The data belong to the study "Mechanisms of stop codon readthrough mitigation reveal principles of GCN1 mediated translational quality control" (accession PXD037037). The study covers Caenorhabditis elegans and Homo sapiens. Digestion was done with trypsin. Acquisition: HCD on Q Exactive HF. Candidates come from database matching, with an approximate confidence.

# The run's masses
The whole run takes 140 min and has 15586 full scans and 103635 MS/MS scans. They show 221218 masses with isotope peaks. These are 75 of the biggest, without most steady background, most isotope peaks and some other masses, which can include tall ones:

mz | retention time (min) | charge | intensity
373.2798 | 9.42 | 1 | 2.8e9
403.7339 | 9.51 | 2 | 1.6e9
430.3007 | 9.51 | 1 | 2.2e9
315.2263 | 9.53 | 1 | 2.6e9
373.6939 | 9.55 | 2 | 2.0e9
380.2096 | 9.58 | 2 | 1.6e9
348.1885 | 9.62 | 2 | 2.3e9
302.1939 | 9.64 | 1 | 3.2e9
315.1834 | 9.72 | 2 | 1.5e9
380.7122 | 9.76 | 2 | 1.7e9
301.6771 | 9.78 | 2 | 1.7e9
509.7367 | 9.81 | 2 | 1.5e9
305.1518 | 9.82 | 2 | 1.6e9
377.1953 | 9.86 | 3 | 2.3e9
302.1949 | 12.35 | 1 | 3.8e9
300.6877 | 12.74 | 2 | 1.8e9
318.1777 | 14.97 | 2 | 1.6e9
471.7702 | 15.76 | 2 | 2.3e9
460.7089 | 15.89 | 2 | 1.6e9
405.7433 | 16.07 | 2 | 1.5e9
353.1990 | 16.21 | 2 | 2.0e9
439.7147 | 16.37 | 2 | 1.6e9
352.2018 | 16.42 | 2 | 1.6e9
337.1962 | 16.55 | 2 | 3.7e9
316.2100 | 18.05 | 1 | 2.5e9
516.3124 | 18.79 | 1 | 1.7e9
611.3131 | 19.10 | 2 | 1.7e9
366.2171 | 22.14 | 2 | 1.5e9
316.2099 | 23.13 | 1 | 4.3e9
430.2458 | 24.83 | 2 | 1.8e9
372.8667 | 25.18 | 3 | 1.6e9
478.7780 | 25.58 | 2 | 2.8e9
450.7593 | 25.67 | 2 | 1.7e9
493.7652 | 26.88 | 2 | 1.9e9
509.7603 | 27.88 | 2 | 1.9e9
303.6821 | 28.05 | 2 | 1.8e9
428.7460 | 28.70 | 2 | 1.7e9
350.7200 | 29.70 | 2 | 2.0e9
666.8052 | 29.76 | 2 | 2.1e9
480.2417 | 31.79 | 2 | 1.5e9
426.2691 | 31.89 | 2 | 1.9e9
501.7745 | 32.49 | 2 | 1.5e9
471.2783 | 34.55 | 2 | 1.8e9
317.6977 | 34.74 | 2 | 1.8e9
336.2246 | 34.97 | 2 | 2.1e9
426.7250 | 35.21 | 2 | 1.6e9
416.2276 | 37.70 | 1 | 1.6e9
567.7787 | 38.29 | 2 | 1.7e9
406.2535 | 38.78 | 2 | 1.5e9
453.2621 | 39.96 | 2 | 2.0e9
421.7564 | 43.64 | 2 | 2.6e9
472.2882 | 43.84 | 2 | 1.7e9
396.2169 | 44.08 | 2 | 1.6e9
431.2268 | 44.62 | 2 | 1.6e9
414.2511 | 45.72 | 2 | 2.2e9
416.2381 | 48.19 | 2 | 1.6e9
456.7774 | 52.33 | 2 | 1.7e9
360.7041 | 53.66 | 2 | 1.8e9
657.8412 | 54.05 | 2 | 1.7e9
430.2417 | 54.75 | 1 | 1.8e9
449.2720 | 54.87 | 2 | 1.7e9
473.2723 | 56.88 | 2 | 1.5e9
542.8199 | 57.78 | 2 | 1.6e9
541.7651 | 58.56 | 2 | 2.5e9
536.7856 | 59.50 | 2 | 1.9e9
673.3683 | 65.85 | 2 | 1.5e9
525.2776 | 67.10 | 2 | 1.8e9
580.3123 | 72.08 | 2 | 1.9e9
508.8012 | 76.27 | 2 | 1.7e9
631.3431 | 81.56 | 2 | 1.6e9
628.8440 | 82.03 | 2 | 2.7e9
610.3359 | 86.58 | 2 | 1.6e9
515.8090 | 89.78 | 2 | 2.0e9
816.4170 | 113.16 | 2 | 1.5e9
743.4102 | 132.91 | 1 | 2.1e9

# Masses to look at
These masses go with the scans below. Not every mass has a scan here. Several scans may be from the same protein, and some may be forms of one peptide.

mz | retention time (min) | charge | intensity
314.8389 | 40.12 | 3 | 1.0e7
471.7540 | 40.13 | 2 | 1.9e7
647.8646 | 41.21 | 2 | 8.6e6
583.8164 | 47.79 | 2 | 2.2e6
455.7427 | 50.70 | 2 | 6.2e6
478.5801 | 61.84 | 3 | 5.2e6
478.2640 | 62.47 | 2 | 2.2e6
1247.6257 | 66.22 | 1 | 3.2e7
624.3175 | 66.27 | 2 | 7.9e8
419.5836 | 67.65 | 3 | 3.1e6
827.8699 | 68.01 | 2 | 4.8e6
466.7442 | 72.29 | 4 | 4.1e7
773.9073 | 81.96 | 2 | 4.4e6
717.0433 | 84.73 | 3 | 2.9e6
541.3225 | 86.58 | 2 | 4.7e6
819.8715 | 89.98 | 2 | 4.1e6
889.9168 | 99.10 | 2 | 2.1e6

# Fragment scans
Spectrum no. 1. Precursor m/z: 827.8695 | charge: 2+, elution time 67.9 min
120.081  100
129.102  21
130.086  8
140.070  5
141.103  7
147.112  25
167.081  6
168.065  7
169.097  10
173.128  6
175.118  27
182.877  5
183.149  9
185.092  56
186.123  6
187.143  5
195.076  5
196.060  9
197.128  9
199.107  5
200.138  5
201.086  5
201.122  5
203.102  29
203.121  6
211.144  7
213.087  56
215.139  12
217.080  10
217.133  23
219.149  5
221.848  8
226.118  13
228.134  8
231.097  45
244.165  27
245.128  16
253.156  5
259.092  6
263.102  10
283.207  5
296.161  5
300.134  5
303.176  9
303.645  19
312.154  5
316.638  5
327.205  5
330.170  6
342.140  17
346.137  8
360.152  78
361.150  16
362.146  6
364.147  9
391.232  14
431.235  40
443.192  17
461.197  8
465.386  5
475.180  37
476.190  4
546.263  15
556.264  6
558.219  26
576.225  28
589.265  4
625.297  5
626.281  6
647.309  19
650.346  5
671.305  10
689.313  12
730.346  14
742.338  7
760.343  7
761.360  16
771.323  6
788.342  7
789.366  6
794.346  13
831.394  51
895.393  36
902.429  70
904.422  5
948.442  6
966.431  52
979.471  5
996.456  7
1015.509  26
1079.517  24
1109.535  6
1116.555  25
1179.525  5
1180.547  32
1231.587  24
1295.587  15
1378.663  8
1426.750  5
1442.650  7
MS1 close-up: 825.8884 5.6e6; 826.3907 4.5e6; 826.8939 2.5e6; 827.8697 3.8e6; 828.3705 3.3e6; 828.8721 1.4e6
Proposed peptide: DPFDTLATM(ox)TDQQR (very high, 99%)
Fragment ions: 120.08 = Imm-F, 175.12 = y1, 185.09 = a2, 187.14 = int TL-CO, 195.08 = b2-H2O, 197.13 = int TL-H2O, 213.09 = b2, 215.14 = int TL, 217.08 = int DT, 217.13 = int PF-CO, 245.13 = int PF, 263.10 = int FD, 303.18 = y2, 342.14 = b3-H2O, 346.14 = int FDT-H2O, 360.15 = b3, 364.15 = int FDT, 431.24 = y3, 475.18 = b4, 546.26 = y4, 558.22 = b5-H2O, 576.23 = b5, 647.31 = y5, 671.31 = b6-H2O, 689.31 = b6, 730.35 = y6-CH4SO, 742.34 = b7-H2O, 760.34 = b7, 761.36 = y13-H2O++, 794.35 = y6, 831.39 = y7-CH4SO, 895.39 = y7, 902.43 = y8-CH4SO, 966.43 = y8, 1015.51 = y9-CH4SO, 1079.52 = y9, 1116.56 = y10-CH4SO, 1180.55 = y10, 1231.59 = y11-CH4SO, 1295.59 = y11, 1378.66 = y12-CH4SO, 1442.65 = y12

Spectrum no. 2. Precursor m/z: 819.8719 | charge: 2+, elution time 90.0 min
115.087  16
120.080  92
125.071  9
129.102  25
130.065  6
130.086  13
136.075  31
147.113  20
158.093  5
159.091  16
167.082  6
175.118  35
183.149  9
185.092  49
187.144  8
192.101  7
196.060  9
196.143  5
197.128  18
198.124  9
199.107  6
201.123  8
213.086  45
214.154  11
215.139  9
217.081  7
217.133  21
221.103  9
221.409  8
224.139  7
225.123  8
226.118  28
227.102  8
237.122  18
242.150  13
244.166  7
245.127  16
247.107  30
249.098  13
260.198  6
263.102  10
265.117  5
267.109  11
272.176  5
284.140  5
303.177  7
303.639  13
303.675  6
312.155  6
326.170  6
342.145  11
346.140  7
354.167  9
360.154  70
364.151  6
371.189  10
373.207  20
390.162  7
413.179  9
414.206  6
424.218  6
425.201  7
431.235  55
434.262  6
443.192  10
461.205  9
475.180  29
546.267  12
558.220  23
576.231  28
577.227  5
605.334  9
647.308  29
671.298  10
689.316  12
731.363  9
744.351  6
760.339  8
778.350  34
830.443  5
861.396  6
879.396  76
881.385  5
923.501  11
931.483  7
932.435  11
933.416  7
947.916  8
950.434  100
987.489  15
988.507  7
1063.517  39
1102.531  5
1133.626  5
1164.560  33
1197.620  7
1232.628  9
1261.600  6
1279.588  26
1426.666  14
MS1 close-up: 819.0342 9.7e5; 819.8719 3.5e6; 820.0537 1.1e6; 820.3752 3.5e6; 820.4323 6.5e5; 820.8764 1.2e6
Relative to scan 1, the neutral mass is about 16.00 Da lighter. The peaks in common include scan 1's b4, b5, b6, y1, y2, y3, y4 and y5. Moved by the same mass: that scan's y6 to 778.35, y7 to 879.40, y8 to 950.43, y9 to 1063.52, y10 to 1164.56.
Proposed peptide: DPFDTLATMTDQQR (very high, 99%)
Fragment ions: 120.08 = Imm-F, 158.09 = y1-NH3, 175.12 = y1, 185.09 = a2, 187.14 = int TL-CO, 197.13 = int TL-H2O, 213.09 = b2, 215.14 = int TL, 217.08 = int DT, 217.13 = int PF-CO, 245.13 = int PF, 263.10 = int FD, 303.18 = y2, 342.15 = b3-H2O, 346.14 = int FDT-H2O, 360.15 = b3, 364.15 = int FDT, 414.21 = y3-NH3, 431.24 = y3, 461.21 = int PFDT, 475.18 = b4, 546.27 = y4, 558.22 = b5-H2O, 576.23 = b5, 647.31 = y5, 671.30 = b6-H2O, 689.32 = b6, 778.35 = y6, 861.40 = b8, 879.40 = y7, 933.42 = y8-NH3, 950.43 = y8, 1063.52 = y9, 1164.56 = y10, 1279.59 = y11, 1426.67 = y12

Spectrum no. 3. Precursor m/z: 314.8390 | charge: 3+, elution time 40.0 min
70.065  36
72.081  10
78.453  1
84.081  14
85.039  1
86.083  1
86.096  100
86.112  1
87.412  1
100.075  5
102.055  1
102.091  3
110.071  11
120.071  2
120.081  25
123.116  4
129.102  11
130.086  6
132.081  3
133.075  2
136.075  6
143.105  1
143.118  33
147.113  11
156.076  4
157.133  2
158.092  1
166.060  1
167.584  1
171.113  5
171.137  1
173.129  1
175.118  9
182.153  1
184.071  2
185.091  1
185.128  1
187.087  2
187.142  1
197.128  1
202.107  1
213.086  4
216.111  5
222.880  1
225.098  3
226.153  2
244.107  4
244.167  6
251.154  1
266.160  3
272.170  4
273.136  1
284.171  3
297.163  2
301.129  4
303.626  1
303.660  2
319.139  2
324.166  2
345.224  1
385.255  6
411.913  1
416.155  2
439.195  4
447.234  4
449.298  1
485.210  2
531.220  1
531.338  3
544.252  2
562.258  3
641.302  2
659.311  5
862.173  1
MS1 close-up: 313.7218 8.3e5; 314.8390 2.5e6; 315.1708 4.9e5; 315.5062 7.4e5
Proposed peptide: LGLPDYHK (very high, 99%)
Fragment ions: 70.07 = Imm-P, 84.08 = Imm-K-NH3, 86.10 = Imm-L/I, 110.07 = Imm-H, 129.10 = y1-H2O, 130.09 = y1-NH3, 136.08 = Imm-Y, 143.12 = a2, 147.11 = y1, 171.11 = b2, 185.09 = int PD-CO, 213.09 = int PD, 266.16 = y2-H2O, 273.14 = int YH-CO, 284.17 = y2, 301.13 = int YH, 416.16 = int DYH, 447.23 = y3, 544.25 = y4-H2O, 562.26 = y4, 641.30 = y5-H2O, 659.31 = y5

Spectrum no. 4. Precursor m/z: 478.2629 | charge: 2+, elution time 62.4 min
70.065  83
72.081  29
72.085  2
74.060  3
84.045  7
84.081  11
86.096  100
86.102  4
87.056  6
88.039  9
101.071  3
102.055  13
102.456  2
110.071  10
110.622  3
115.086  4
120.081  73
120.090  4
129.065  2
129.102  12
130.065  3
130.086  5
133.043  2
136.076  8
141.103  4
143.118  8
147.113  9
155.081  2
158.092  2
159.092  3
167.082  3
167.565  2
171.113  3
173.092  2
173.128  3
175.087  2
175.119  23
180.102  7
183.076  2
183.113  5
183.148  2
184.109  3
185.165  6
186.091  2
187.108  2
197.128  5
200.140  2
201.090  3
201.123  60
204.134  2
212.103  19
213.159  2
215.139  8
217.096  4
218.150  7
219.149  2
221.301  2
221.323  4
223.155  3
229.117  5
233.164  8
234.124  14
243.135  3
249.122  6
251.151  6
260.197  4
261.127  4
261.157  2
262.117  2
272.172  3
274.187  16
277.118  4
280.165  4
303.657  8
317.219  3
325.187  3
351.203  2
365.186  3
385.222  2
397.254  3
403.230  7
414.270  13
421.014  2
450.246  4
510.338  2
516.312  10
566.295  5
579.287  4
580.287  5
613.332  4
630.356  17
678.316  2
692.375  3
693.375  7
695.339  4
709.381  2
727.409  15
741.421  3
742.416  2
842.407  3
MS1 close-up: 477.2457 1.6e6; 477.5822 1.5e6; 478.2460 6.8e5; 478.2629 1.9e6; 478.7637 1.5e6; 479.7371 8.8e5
Proposed peptide: DLPNIEVR (very high, 99%)
Fragment ions: 70.07 = Imm-P, 72.08 = Imm-V, 84.05 = Imm-E-H2O, 86.10 = Imm-L/I, 87.06 = Imm-N, 88.04 = a1, 102.06 = Imm-E, 158.09 = y1-NH3, 175.12 = y1, 184.11 = int PN-CO, 201.12 = a2, 212.10 = int PN, 215.14 = int IE-CO, 229.12 = b2, 243.14 = int IE, 274.19 = y2, 325.19 = int LPN, 385.22 = y3-H2O, 403.23 = y3, 516.31 = y4, 613.33 = y5-NH3, 630.36 = y5, 727.41 = y6

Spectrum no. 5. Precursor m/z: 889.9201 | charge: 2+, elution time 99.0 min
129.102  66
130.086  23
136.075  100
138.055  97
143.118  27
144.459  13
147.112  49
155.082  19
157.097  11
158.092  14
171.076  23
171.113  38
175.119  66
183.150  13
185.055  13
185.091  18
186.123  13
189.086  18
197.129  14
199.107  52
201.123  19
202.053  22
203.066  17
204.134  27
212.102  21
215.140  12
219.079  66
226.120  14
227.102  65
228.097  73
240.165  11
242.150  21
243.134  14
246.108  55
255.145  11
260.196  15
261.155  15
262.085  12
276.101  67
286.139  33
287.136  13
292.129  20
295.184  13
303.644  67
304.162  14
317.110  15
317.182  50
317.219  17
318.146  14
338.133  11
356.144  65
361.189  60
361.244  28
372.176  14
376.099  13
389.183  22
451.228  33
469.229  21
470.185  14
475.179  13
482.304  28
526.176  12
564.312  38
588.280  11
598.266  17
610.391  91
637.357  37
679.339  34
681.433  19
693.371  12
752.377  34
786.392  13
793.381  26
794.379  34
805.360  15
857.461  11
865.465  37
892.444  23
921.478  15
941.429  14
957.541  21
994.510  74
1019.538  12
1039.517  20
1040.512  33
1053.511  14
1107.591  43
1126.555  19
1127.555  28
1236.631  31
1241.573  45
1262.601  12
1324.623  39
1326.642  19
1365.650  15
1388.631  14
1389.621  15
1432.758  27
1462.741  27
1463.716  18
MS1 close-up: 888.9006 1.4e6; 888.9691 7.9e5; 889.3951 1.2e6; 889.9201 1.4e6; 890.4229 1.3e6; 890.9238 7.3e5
Proposed peptide: DSNPEEIEIDFETLK (very high, 99%)
Fragment ions: 129.10 = y1-H2O, 130.09 = y1-NH3, 147.11 = y1, 185.06 = b2-H2O, 203.07 = b2, 260.20 = y2, 317.11 = b3, 361.24 = y3, 526.18 = b5-NH3, 637.36 = y5, 752.38 = y6, 865.47 = y7, 994.51 = y8, 1107.59 = y9, 1236.63 = y10, 1462.74 = y12

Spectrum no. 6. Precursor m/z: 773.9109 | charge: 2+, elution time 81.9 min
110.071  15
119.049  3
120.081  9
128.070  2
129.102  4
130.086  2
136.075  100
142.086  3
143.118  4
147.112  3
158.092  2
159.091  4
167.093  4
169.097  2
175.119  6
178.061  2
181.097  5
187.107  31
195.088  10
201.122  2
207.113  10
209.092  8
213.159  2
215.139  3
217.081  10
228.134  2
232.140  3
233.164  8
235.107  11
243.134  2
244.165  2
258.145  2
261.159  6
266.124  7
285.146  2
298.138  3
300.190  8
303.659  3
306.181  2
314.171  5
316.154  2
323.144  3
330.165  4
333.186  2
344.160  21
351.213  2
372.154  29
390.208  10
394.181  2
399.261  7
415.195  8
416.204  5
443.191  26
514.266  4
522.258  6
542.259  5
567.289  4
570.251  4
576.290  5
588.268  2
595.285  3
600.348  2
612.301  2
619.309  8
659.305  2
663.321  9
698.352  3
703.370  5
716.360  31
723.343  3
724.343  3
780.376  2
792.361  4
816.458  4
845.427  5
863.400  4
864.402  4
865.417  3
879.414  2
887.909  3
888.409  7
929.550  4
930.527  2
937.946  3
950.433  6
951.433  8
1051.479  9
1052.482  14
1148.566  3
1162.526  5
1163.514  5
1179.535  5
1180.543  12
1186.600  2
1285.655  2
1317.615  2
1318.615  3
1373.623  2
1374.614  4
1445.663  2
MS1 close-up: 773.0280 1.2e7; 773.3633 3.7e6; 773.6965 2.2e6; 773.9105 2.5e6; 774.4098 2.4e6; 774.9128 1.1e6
Proposed peptide: LK(cm)VFDGIPPPYDK (low, 60%); or something else (low, 40%)
Fragment ions: 120.08 = Imm-F, 129.10 = y1-H2O, 130.09 = y1-NH3, 136.08 = Imm-Y, 147.11 = y1, 300.19 = b2, 399.26 = b3, 522.26 = y4, 619.31 = y5, 698.35 = y6-H2O, 716.36 = y6, 1148.57 = y10

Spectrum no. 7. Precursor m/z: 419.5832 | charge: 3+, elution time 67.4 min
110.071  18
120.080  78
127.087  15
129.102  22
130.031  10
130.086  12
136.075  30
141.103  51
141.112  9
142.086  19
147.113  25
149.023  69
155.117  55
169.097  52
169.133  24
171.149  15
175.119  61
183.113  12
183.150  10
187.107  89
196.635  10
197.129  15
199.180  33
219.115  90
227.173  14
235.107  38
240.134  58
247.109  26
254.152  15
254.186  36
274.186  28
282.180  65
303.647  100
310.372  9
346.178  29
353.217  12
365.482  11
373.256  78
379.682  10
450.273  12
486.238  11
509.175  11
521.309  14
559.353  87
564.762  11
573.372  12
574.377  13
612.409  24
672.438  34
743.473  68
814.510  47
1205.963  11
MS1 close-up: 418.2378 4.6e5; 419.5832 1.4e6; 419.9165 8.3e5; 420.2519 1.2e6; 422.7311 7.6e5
Proposed peptide: M(ox)VVPAALK(cm)VVR (moderate, 75%); or something else (very low, 25%)
Fragment ions: 175.12 = y1, 183.11 = b2-CH4SO, 219.12 = a2, 240.13 = int PAA, 247.11 = b2, 274.19 = y2, 282.18 = b3-CH4SO, 346.18 = b3, 353.22 = int PAAL, 373.26 = y3, 521.31 = b6-CH4SO, 559.35 = y4, 672.44 = y5, 743.47 = y6, 814.51 = y7

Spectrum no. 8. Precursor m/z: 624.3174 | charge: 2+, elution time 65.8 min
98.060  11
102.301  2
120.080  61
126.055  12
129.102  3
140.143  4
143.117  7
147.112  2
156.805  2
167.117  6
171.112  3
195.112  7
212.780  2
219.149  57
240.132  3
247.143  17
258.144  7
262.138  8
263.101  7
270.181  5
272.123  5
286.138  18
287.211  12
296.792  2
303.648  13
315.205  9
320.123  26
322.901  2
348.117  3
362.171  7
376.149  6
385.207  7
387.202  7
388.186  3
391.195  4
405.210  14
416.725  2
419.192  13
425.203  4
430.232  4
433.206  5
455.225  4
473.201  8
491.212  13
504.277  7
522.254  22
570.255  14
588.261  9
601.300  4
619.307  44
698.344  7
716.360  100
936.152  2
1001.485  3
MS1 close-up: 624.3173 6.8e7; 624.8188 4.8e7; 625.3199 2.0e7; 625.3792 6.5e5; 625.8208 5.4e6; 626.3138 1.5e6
Proposed peptide: VFDGIPPPYDK (very high, 99%)
Fragment ions: 120.08 = Imm-F, 129.10 = y1-H2O, 143.12 = int GI-CO, 147.11 = y1, 167.12 = int PP-CO, 171.11 = int GI, 195.11 = int PP, 219.15 = a2, 247.14 = b2, 262.14 = y2, 263.10 = int FD, 286.14 = int DGI, 320.12 = int FDG, 362.17 = b3, 376.15 = int PYD, 391.20 = a4, 419.19 = b4, 425.20 = y3, 433.21 = int FDGI, 455.23 = int PPPY, 473.20 = int PPYD, 522.25 = y4, 570.26 = int PPPYD, 601.30 = y5-H2O, 619.31 = y5, 698.34 = y6-H2O, 716.36 = y6, 1001.49 = y9

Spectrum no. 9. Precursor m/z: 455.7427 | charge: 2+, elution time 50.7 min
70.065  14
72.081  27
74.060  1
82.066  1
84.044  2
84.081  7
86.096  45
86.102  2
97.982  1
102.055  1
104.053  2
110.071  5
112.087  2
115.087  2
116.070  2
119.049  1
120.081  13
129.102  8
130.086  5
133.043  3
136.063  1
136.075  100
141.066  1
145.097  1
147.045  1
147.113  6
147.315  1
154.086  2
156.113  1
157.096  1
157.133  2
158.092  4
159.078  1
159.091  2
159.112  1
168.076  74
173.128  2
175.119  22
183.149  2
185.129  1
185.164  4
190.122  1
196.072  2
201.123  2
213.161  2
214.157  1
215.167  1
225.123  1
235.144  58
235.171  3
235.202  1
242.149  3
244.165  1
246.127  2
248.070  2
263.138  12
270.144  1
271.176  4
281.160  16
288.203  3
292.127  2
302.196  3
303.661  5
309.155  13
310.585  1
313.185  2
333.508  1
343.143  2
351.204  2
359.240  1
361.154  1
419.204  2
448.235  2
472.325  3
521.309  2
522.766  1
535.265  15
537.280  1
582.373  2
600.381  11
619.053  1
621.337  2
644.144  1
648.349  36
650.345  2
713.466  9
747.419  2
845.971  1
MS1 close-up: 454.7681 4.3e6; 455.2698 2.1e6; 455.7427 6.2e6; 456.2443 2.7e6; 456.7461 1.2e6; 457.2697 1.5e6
Proposed peptide: YVLSC(cam)LR (very high, 99%)
Fragment ions: 72.08 = Imm-V, 86.10 = Imm-L/I, 112.09 = Imm-R-NH3, 133.04 = Imm-C(cam), 136.08 = Imm-Y, 158.09 = y1-NH3, 173.13 = int LS-CO, 175.12 = y1, 185.16 = int VL-CO, 201.12 = int LS, 213.16 = int VL, 235.14 = a2, 248.07 = int SC(cam), 263.14 = b2, 271.18 = y2-NH3, 288.20 = y2, 343.14 = int LSC(cam)-H2O, 361.15 = int LSC(cam), 448.24 = y3, 535.27 = y4, 648.35 = y5, 747.42 = y6

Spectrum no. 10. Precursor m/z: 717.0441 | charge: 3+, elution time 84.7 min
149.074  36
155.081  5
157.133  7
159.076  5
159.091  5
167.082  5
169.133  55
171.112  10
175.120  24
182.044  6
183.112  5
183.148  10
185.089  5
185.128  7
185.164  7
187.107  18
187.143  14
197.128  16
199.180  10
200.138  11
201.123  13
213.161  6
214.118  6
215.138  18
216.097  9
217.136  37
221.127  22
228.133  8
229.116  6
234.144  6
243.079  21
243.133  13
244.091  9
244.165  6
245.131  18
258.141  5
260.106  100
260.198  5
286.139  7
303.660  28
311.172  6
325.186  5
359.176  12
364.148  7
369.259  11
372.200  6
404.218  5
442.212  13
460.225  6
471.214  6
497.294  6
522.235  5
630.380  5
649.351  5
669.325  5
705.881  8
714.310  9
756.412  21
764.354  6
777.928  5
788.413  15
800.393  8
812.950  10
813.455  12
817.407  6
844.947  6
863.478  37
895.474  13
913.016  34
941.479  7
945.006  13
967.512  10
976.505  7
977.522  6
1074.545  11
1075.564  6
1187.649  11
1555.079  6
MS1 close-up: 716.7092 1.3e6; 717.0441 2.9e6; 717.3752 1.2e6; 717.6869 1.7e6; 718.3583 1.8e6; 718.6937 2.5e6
Proposed peptide: MQVTITLTSPIIREENM(ox)R picked at isotope +1 (high, 90%)
Fragment ions: 175.12 = y1, 243.08 = b2-NH3, 260.11 = b2, 286.14 = int TSP, 359.18 = b3, 372.20 = y3-CH4SO, 442.21 = b4-H2O, 460.23 = b4, 756.41 = y13-CH4SO++, 788.41 = y13++, 812.95 = y14-CH4SO++, 813.46 = y14-CH4SO++ iso1, 844.95 = y14++, 863.48 = y15-CH4SO++, 895.47 = y15++, 913.02 = y16-CH4SO++, 945.01 = y16++

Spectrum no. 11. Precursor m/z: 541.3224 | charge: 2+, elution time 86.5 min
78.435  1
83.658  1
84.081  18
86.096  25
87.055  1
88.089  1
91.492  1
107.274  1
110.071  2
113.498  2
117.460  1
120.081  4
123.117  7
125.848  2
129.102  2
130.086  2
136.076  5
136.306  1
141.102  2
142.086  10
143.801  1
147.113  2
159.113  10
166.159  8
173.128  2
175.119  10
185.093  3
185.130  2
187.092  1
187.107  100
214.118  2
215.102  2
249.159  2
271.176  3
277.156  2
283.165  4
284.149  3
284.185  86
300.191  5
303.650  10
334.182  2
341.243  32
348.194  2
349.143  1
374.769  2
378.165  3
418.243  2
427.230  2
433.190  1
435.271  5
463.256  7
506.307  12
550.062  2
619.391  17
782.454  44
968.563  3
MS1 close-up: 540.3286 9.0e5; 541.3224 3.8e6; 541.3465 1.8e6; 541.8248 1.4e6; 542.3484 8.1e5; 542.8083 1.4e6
Proposed peptide: LK(cm)YLAFLR (moderate, 75%); or something else (very low, 25%)
Fragment ions: 86.10 = Imm-L/I, 120.08 = Imm-F, 136.08 = Imm-Y, 175.12 = y1, 271.18 = y2-NH3, 283.17 = b2-NH3, 300.19 = b2, 348.19 = int YLA, 418.24 = y3-NH3, 435.27 = y3, 463.26 = b3, 506.31 = y4, 619.39 = y5, 782.45 = y6, 968.56 = y7

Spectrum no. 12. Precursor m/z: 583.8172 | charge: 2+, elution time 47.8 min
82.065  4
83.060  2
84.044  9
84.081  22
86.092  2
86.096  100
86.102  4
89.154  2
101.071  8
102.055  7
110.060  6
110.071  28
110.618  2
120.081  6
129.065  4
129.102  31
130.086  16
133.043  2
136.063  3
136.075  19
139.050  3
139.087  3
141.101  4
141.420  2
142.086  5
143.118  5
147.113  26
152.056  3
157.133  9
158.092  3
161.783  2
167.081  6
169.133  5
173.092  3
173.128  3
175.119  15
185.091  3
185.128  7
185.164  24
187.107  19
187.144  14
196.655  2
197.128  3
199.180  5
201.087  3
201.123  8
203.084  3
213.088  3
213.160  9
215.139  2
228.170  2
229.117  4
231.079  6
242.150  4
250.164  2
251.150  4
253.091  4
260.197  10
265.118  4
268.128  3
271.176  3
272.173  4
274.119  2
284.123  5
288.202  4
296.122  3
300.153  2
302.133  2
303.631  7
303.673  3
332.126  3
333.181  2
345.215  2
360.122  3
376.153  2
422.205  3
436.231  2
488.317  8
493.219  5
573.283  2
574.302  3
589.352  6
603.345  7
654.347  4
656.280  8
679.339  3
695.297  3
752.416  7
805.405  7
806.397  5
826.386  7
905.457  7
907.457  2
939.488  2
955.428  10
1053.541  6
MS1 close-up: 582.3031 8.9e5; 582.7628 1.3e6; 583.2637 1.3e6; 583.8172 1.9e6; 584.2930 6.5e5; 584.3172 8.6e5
Proposed peptide: IDK(cm)YTEVLK (moderate, 75%); or something else (very low, 25%)
Fragment ions: 84.04 = Imm-E-H2O, 84.08 = Imm-K-NH3, 86.10 = Imm-L/I, 102.06 = Imm-E, 129.10 = y1-H2O, 130.09 = y1-NH3, 136.08 = Imm-Y, 147.11 = y1, 201.12 = a2, 229.12 = b2, 260.20 = y2, 488.32 = y4, 589.35 = y5, 679.34 = b5, 752.42 = y6, 907.46 = b7, 1053.54 = y8

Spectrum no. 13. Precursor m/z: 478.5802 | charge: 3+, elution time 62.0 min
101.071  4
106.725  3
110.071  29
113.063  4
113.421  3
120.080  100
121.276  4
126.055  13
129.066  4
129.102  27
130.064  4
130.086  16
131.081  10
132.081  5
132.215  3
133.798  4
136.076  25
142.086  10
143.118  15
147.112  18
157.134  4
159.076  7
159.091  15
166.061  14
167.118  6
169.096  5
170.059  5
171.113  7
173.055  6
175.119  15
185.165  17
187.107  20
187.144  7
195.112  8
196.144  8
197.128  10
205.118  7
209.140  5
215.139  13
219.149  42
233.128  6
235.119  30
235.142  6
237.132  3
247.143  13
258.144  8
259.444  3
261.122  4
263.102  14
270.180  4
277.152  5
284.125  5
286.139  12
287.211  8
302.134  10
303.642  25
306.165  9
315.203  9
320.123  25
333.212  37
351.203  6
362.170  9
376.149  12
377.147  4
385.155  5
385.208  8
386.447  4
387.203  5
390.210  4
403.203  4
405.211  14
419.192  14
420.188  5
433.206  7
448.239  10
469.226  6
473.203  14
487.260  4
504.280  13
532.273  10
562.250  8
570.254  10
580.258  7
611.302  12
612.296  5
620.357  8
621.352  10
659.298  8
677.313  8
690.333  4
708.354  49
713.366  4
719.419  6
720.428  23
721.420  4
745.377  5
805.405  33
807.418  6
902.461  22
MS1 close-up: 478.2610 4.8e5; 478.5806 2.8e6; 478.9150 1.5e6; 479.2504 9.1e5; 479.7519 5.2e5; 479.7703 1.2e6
Against scan 8, this peptide measures about 186.10 Da heavier. The peaks in common include scan 8's b2, b3, b4 and y1. Moved by the same mass: that scan's y2 to 448.24 (y3 here), y3 to 611.30 (y4 here), y4 to 708.35 (y5 here), y5 to 805.41 (y6 here), y6 to 902.46 (y7 here).
Proposed peptide: VFDGIPPPYDK(cm)K (moderate, 75%); or something else (very low, 25%)
Fragment ions: 120.08 = Imm-F, 129.10 = y1-H2O, 130.09 = y1-NH3, 136.08 = Imm-Y, 147.11 = y1, 219.15 = a2, 247.14 = b2, 286.14 = int DGI, 315.20 = y2-H2O, 320.12 = int FDG, 333.21 = y2, 362.17 = b3, 376.15 = int PYD, 403.20 = y6++, 419.19 = b4, 433.21 = int FDGI, 448.24 = y3, 473.20 = int PPYD, 504.28 = a5, 532.27 = b5, 562.25 = int PYDK(cm), 570.25 = int PPPYD, 611.30 = y4, 659.30 = int PPYDK(cm), 708.35 = y5, 805.41 = y6, 902.46 = y7

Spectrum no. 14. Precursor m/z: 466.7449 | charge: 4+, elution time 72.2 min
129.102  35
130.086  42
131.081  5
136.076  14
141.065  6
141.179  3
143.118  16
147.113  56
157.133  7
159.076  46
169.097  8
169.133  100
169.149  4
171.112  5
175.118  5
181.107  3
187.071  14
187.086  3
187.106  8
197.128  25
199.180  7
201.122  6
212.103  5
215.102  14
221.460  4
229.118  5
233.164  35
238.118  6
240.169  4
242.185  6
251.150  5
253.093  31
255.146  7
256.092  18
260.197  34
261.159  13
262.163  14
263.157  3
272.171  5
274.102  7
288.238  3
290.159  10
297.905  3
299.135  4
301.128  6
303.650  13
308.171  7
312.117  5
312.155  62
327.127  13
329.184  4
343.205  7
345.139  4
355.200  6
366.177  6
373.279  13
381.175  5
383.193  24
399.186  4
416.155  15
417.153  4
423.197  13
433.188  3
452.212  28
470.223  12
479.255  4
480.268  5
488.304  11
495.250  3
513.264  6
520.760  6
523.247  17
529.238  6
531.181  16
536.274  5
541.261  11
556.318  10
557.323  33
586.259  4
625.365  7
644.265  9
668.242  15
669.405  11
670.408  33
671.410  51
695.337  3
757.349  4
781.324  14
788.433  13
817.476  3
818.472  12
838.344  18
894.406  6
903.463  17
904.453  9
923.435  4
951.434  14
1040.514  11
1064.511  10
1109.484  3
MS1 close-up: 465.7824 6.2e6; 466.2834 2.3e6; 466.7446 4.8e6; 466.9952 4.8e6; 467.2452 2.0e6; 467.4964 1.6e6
Proposed peptide: PVDASALGLHDYHDIIK (very high, 99%)
Fragment ions: 129.10 = y1-H2O, 130.09 = y1-NH3, 136.08 = Imm-Y, 147.11 = y1, 169.13 = a2, 197.13 = b2, 242.19 = y2-H2O, 256.09 = int DAS-H2O, 260.20 = y2, 274.10 = int DAS, 308.17 = int GLH, 312.16 = b3, 329.18 = int SALG, 345.14 = int DASA, 355.20 = a4, 366.18 = int LHD, 373.28 = y3, 383.19 = b4, 416.16 = int HDY, 423.20 = int GLHD, 452.21 = b5-H2O, 470.22 = b5, 488.30 = y4, 513.26 = a6, 520.76 = y8++, 523.25 = b6-H2O, 529.24 = int LHDY, 531.18 = int DYHD, 541.26 = b6, 625.37 = y5, 788.43 = y6, 903.46 = y7, 1040.51 = y8

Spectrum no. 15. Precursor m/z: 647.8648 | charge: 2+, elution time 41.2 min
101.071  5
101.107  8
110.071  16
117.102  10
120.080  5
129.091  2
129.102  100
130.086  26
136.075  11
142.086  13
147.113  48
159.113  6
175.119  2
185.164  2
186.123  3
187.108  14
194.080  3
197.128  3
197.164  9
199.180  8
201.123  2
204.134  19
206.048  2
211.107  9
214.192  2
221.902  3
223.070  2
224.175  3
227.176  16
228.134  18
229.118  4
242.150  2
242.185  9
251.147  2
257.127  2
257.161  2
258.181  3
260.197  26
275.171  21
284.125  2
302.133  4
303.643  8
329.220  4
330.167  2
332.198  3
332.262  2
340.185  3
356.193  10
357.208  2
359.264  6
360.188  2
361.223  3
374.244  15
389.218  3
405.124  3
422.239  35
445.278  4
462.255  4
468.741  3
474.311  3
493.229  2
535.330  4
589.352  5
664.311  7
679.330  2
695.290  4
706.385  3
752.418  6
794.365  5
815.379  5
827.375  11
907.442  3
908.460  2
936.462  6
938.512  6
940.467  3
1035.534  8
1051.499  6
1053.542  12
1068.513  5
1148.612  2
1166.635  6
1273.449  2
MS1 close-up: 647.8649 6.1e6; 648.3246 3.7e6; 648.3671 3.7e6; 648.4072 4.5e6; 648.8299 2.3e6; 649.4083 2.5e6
Proposed peptide: KIDK(cm)YTEVLK (moderate, 75%); or something else (very low, 25%)
Fragment ions: 101.11 = a1, 129.10 = y1-H2O, 130.09 = y1-NH3, 136.08 = Imm-Y, 147.11 = y1, 214.19 = a2, 224.18 = b2-H2O, 242.19 = b2, 260.20 = y2, 329.22 = a3, 330.17 = int TEV, 340.19 = b3-NH3, 357.21 = b3, 359.26 = y3, 468.74 = b7++, 493.23 = int YTEV, 589.35 = y5, 706.39 = b5, 752.42 = y6, 936.46 = b7, 938.51 = y7, 1035.53 = b8, 1053.54 = y8, 1148.61 = b9, 1166.64 = y9

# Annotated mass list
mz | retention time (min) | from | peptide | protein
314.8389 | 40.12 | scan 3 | LGLPDYHK | BRD2
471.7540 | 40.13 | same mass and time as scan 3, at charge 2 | LGLPDYHK | BRD2
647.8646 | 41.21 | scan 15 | KIDK(cm)YTEVLK (uncertain) | RPL13A, if the peptide is right
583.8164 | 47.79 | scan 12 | IDK(cm)YTEVLK (uncertain) | RPL13A, if the peptide is right
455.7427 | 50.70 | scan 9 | YVLSC(cam)LR | BRD2
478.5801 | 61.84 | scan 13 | VFDGIPPPYDK(cm)K (uncertain) | RPL13A (or a close relative), if the peptide is right
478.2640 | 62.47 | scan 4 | DLPNIEVR | DNMT1
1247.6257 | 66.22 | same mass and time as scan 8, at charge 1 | VFDGIPPPYDK | RPL13A (or a close relative)
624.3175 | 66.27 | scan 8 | VFDGIPPPYDK | RPL13A (or a close relative)
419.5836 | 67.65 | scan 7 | M(ox)VVPAALK(cm)VVR (uncertain) | RPL13A (or a close relative), if the peptide is right
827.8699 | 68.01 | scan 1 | DPFDTLATM(ox)TDQQR | ZFR
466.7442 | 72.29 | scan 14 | PVDASALGLHDYHDIIK | BRD2
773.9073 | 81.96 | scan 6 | LK(cm)VFDGIPPPYDK (uncertain) | RPL13A (or a close relative), if the peptide is right
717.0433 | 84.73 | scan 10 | MQVTITLTSPIIREENM(ox)R picked at isotope +1 | ZFR
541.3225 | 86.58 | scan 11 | LK(cm)YLAFLR (uncertain) | RPL13A, if the peptide is right
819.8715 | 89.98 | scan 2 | DPFDTLATMTDQQR | ZFR
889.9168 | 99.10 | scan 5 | DSNPEEIEIDFETLK | BRD2

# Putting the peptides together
- Scans 1, 2 and 10: 2 peptides of Zinc finger RNA-binding protein (ZFR, Q96KR1, Homo sapiens). These scans cover residues 861-878 and 994-1007 of its 1074 residues.
- Scans 3, 5, 9 and 14: 4 peptides of Bromodomain-containing protein 2 (BRD2, P25440, Homo sapiens). These scans cover residues 108-115, 375-391, 678-692 and 702-708 of its 801 residues.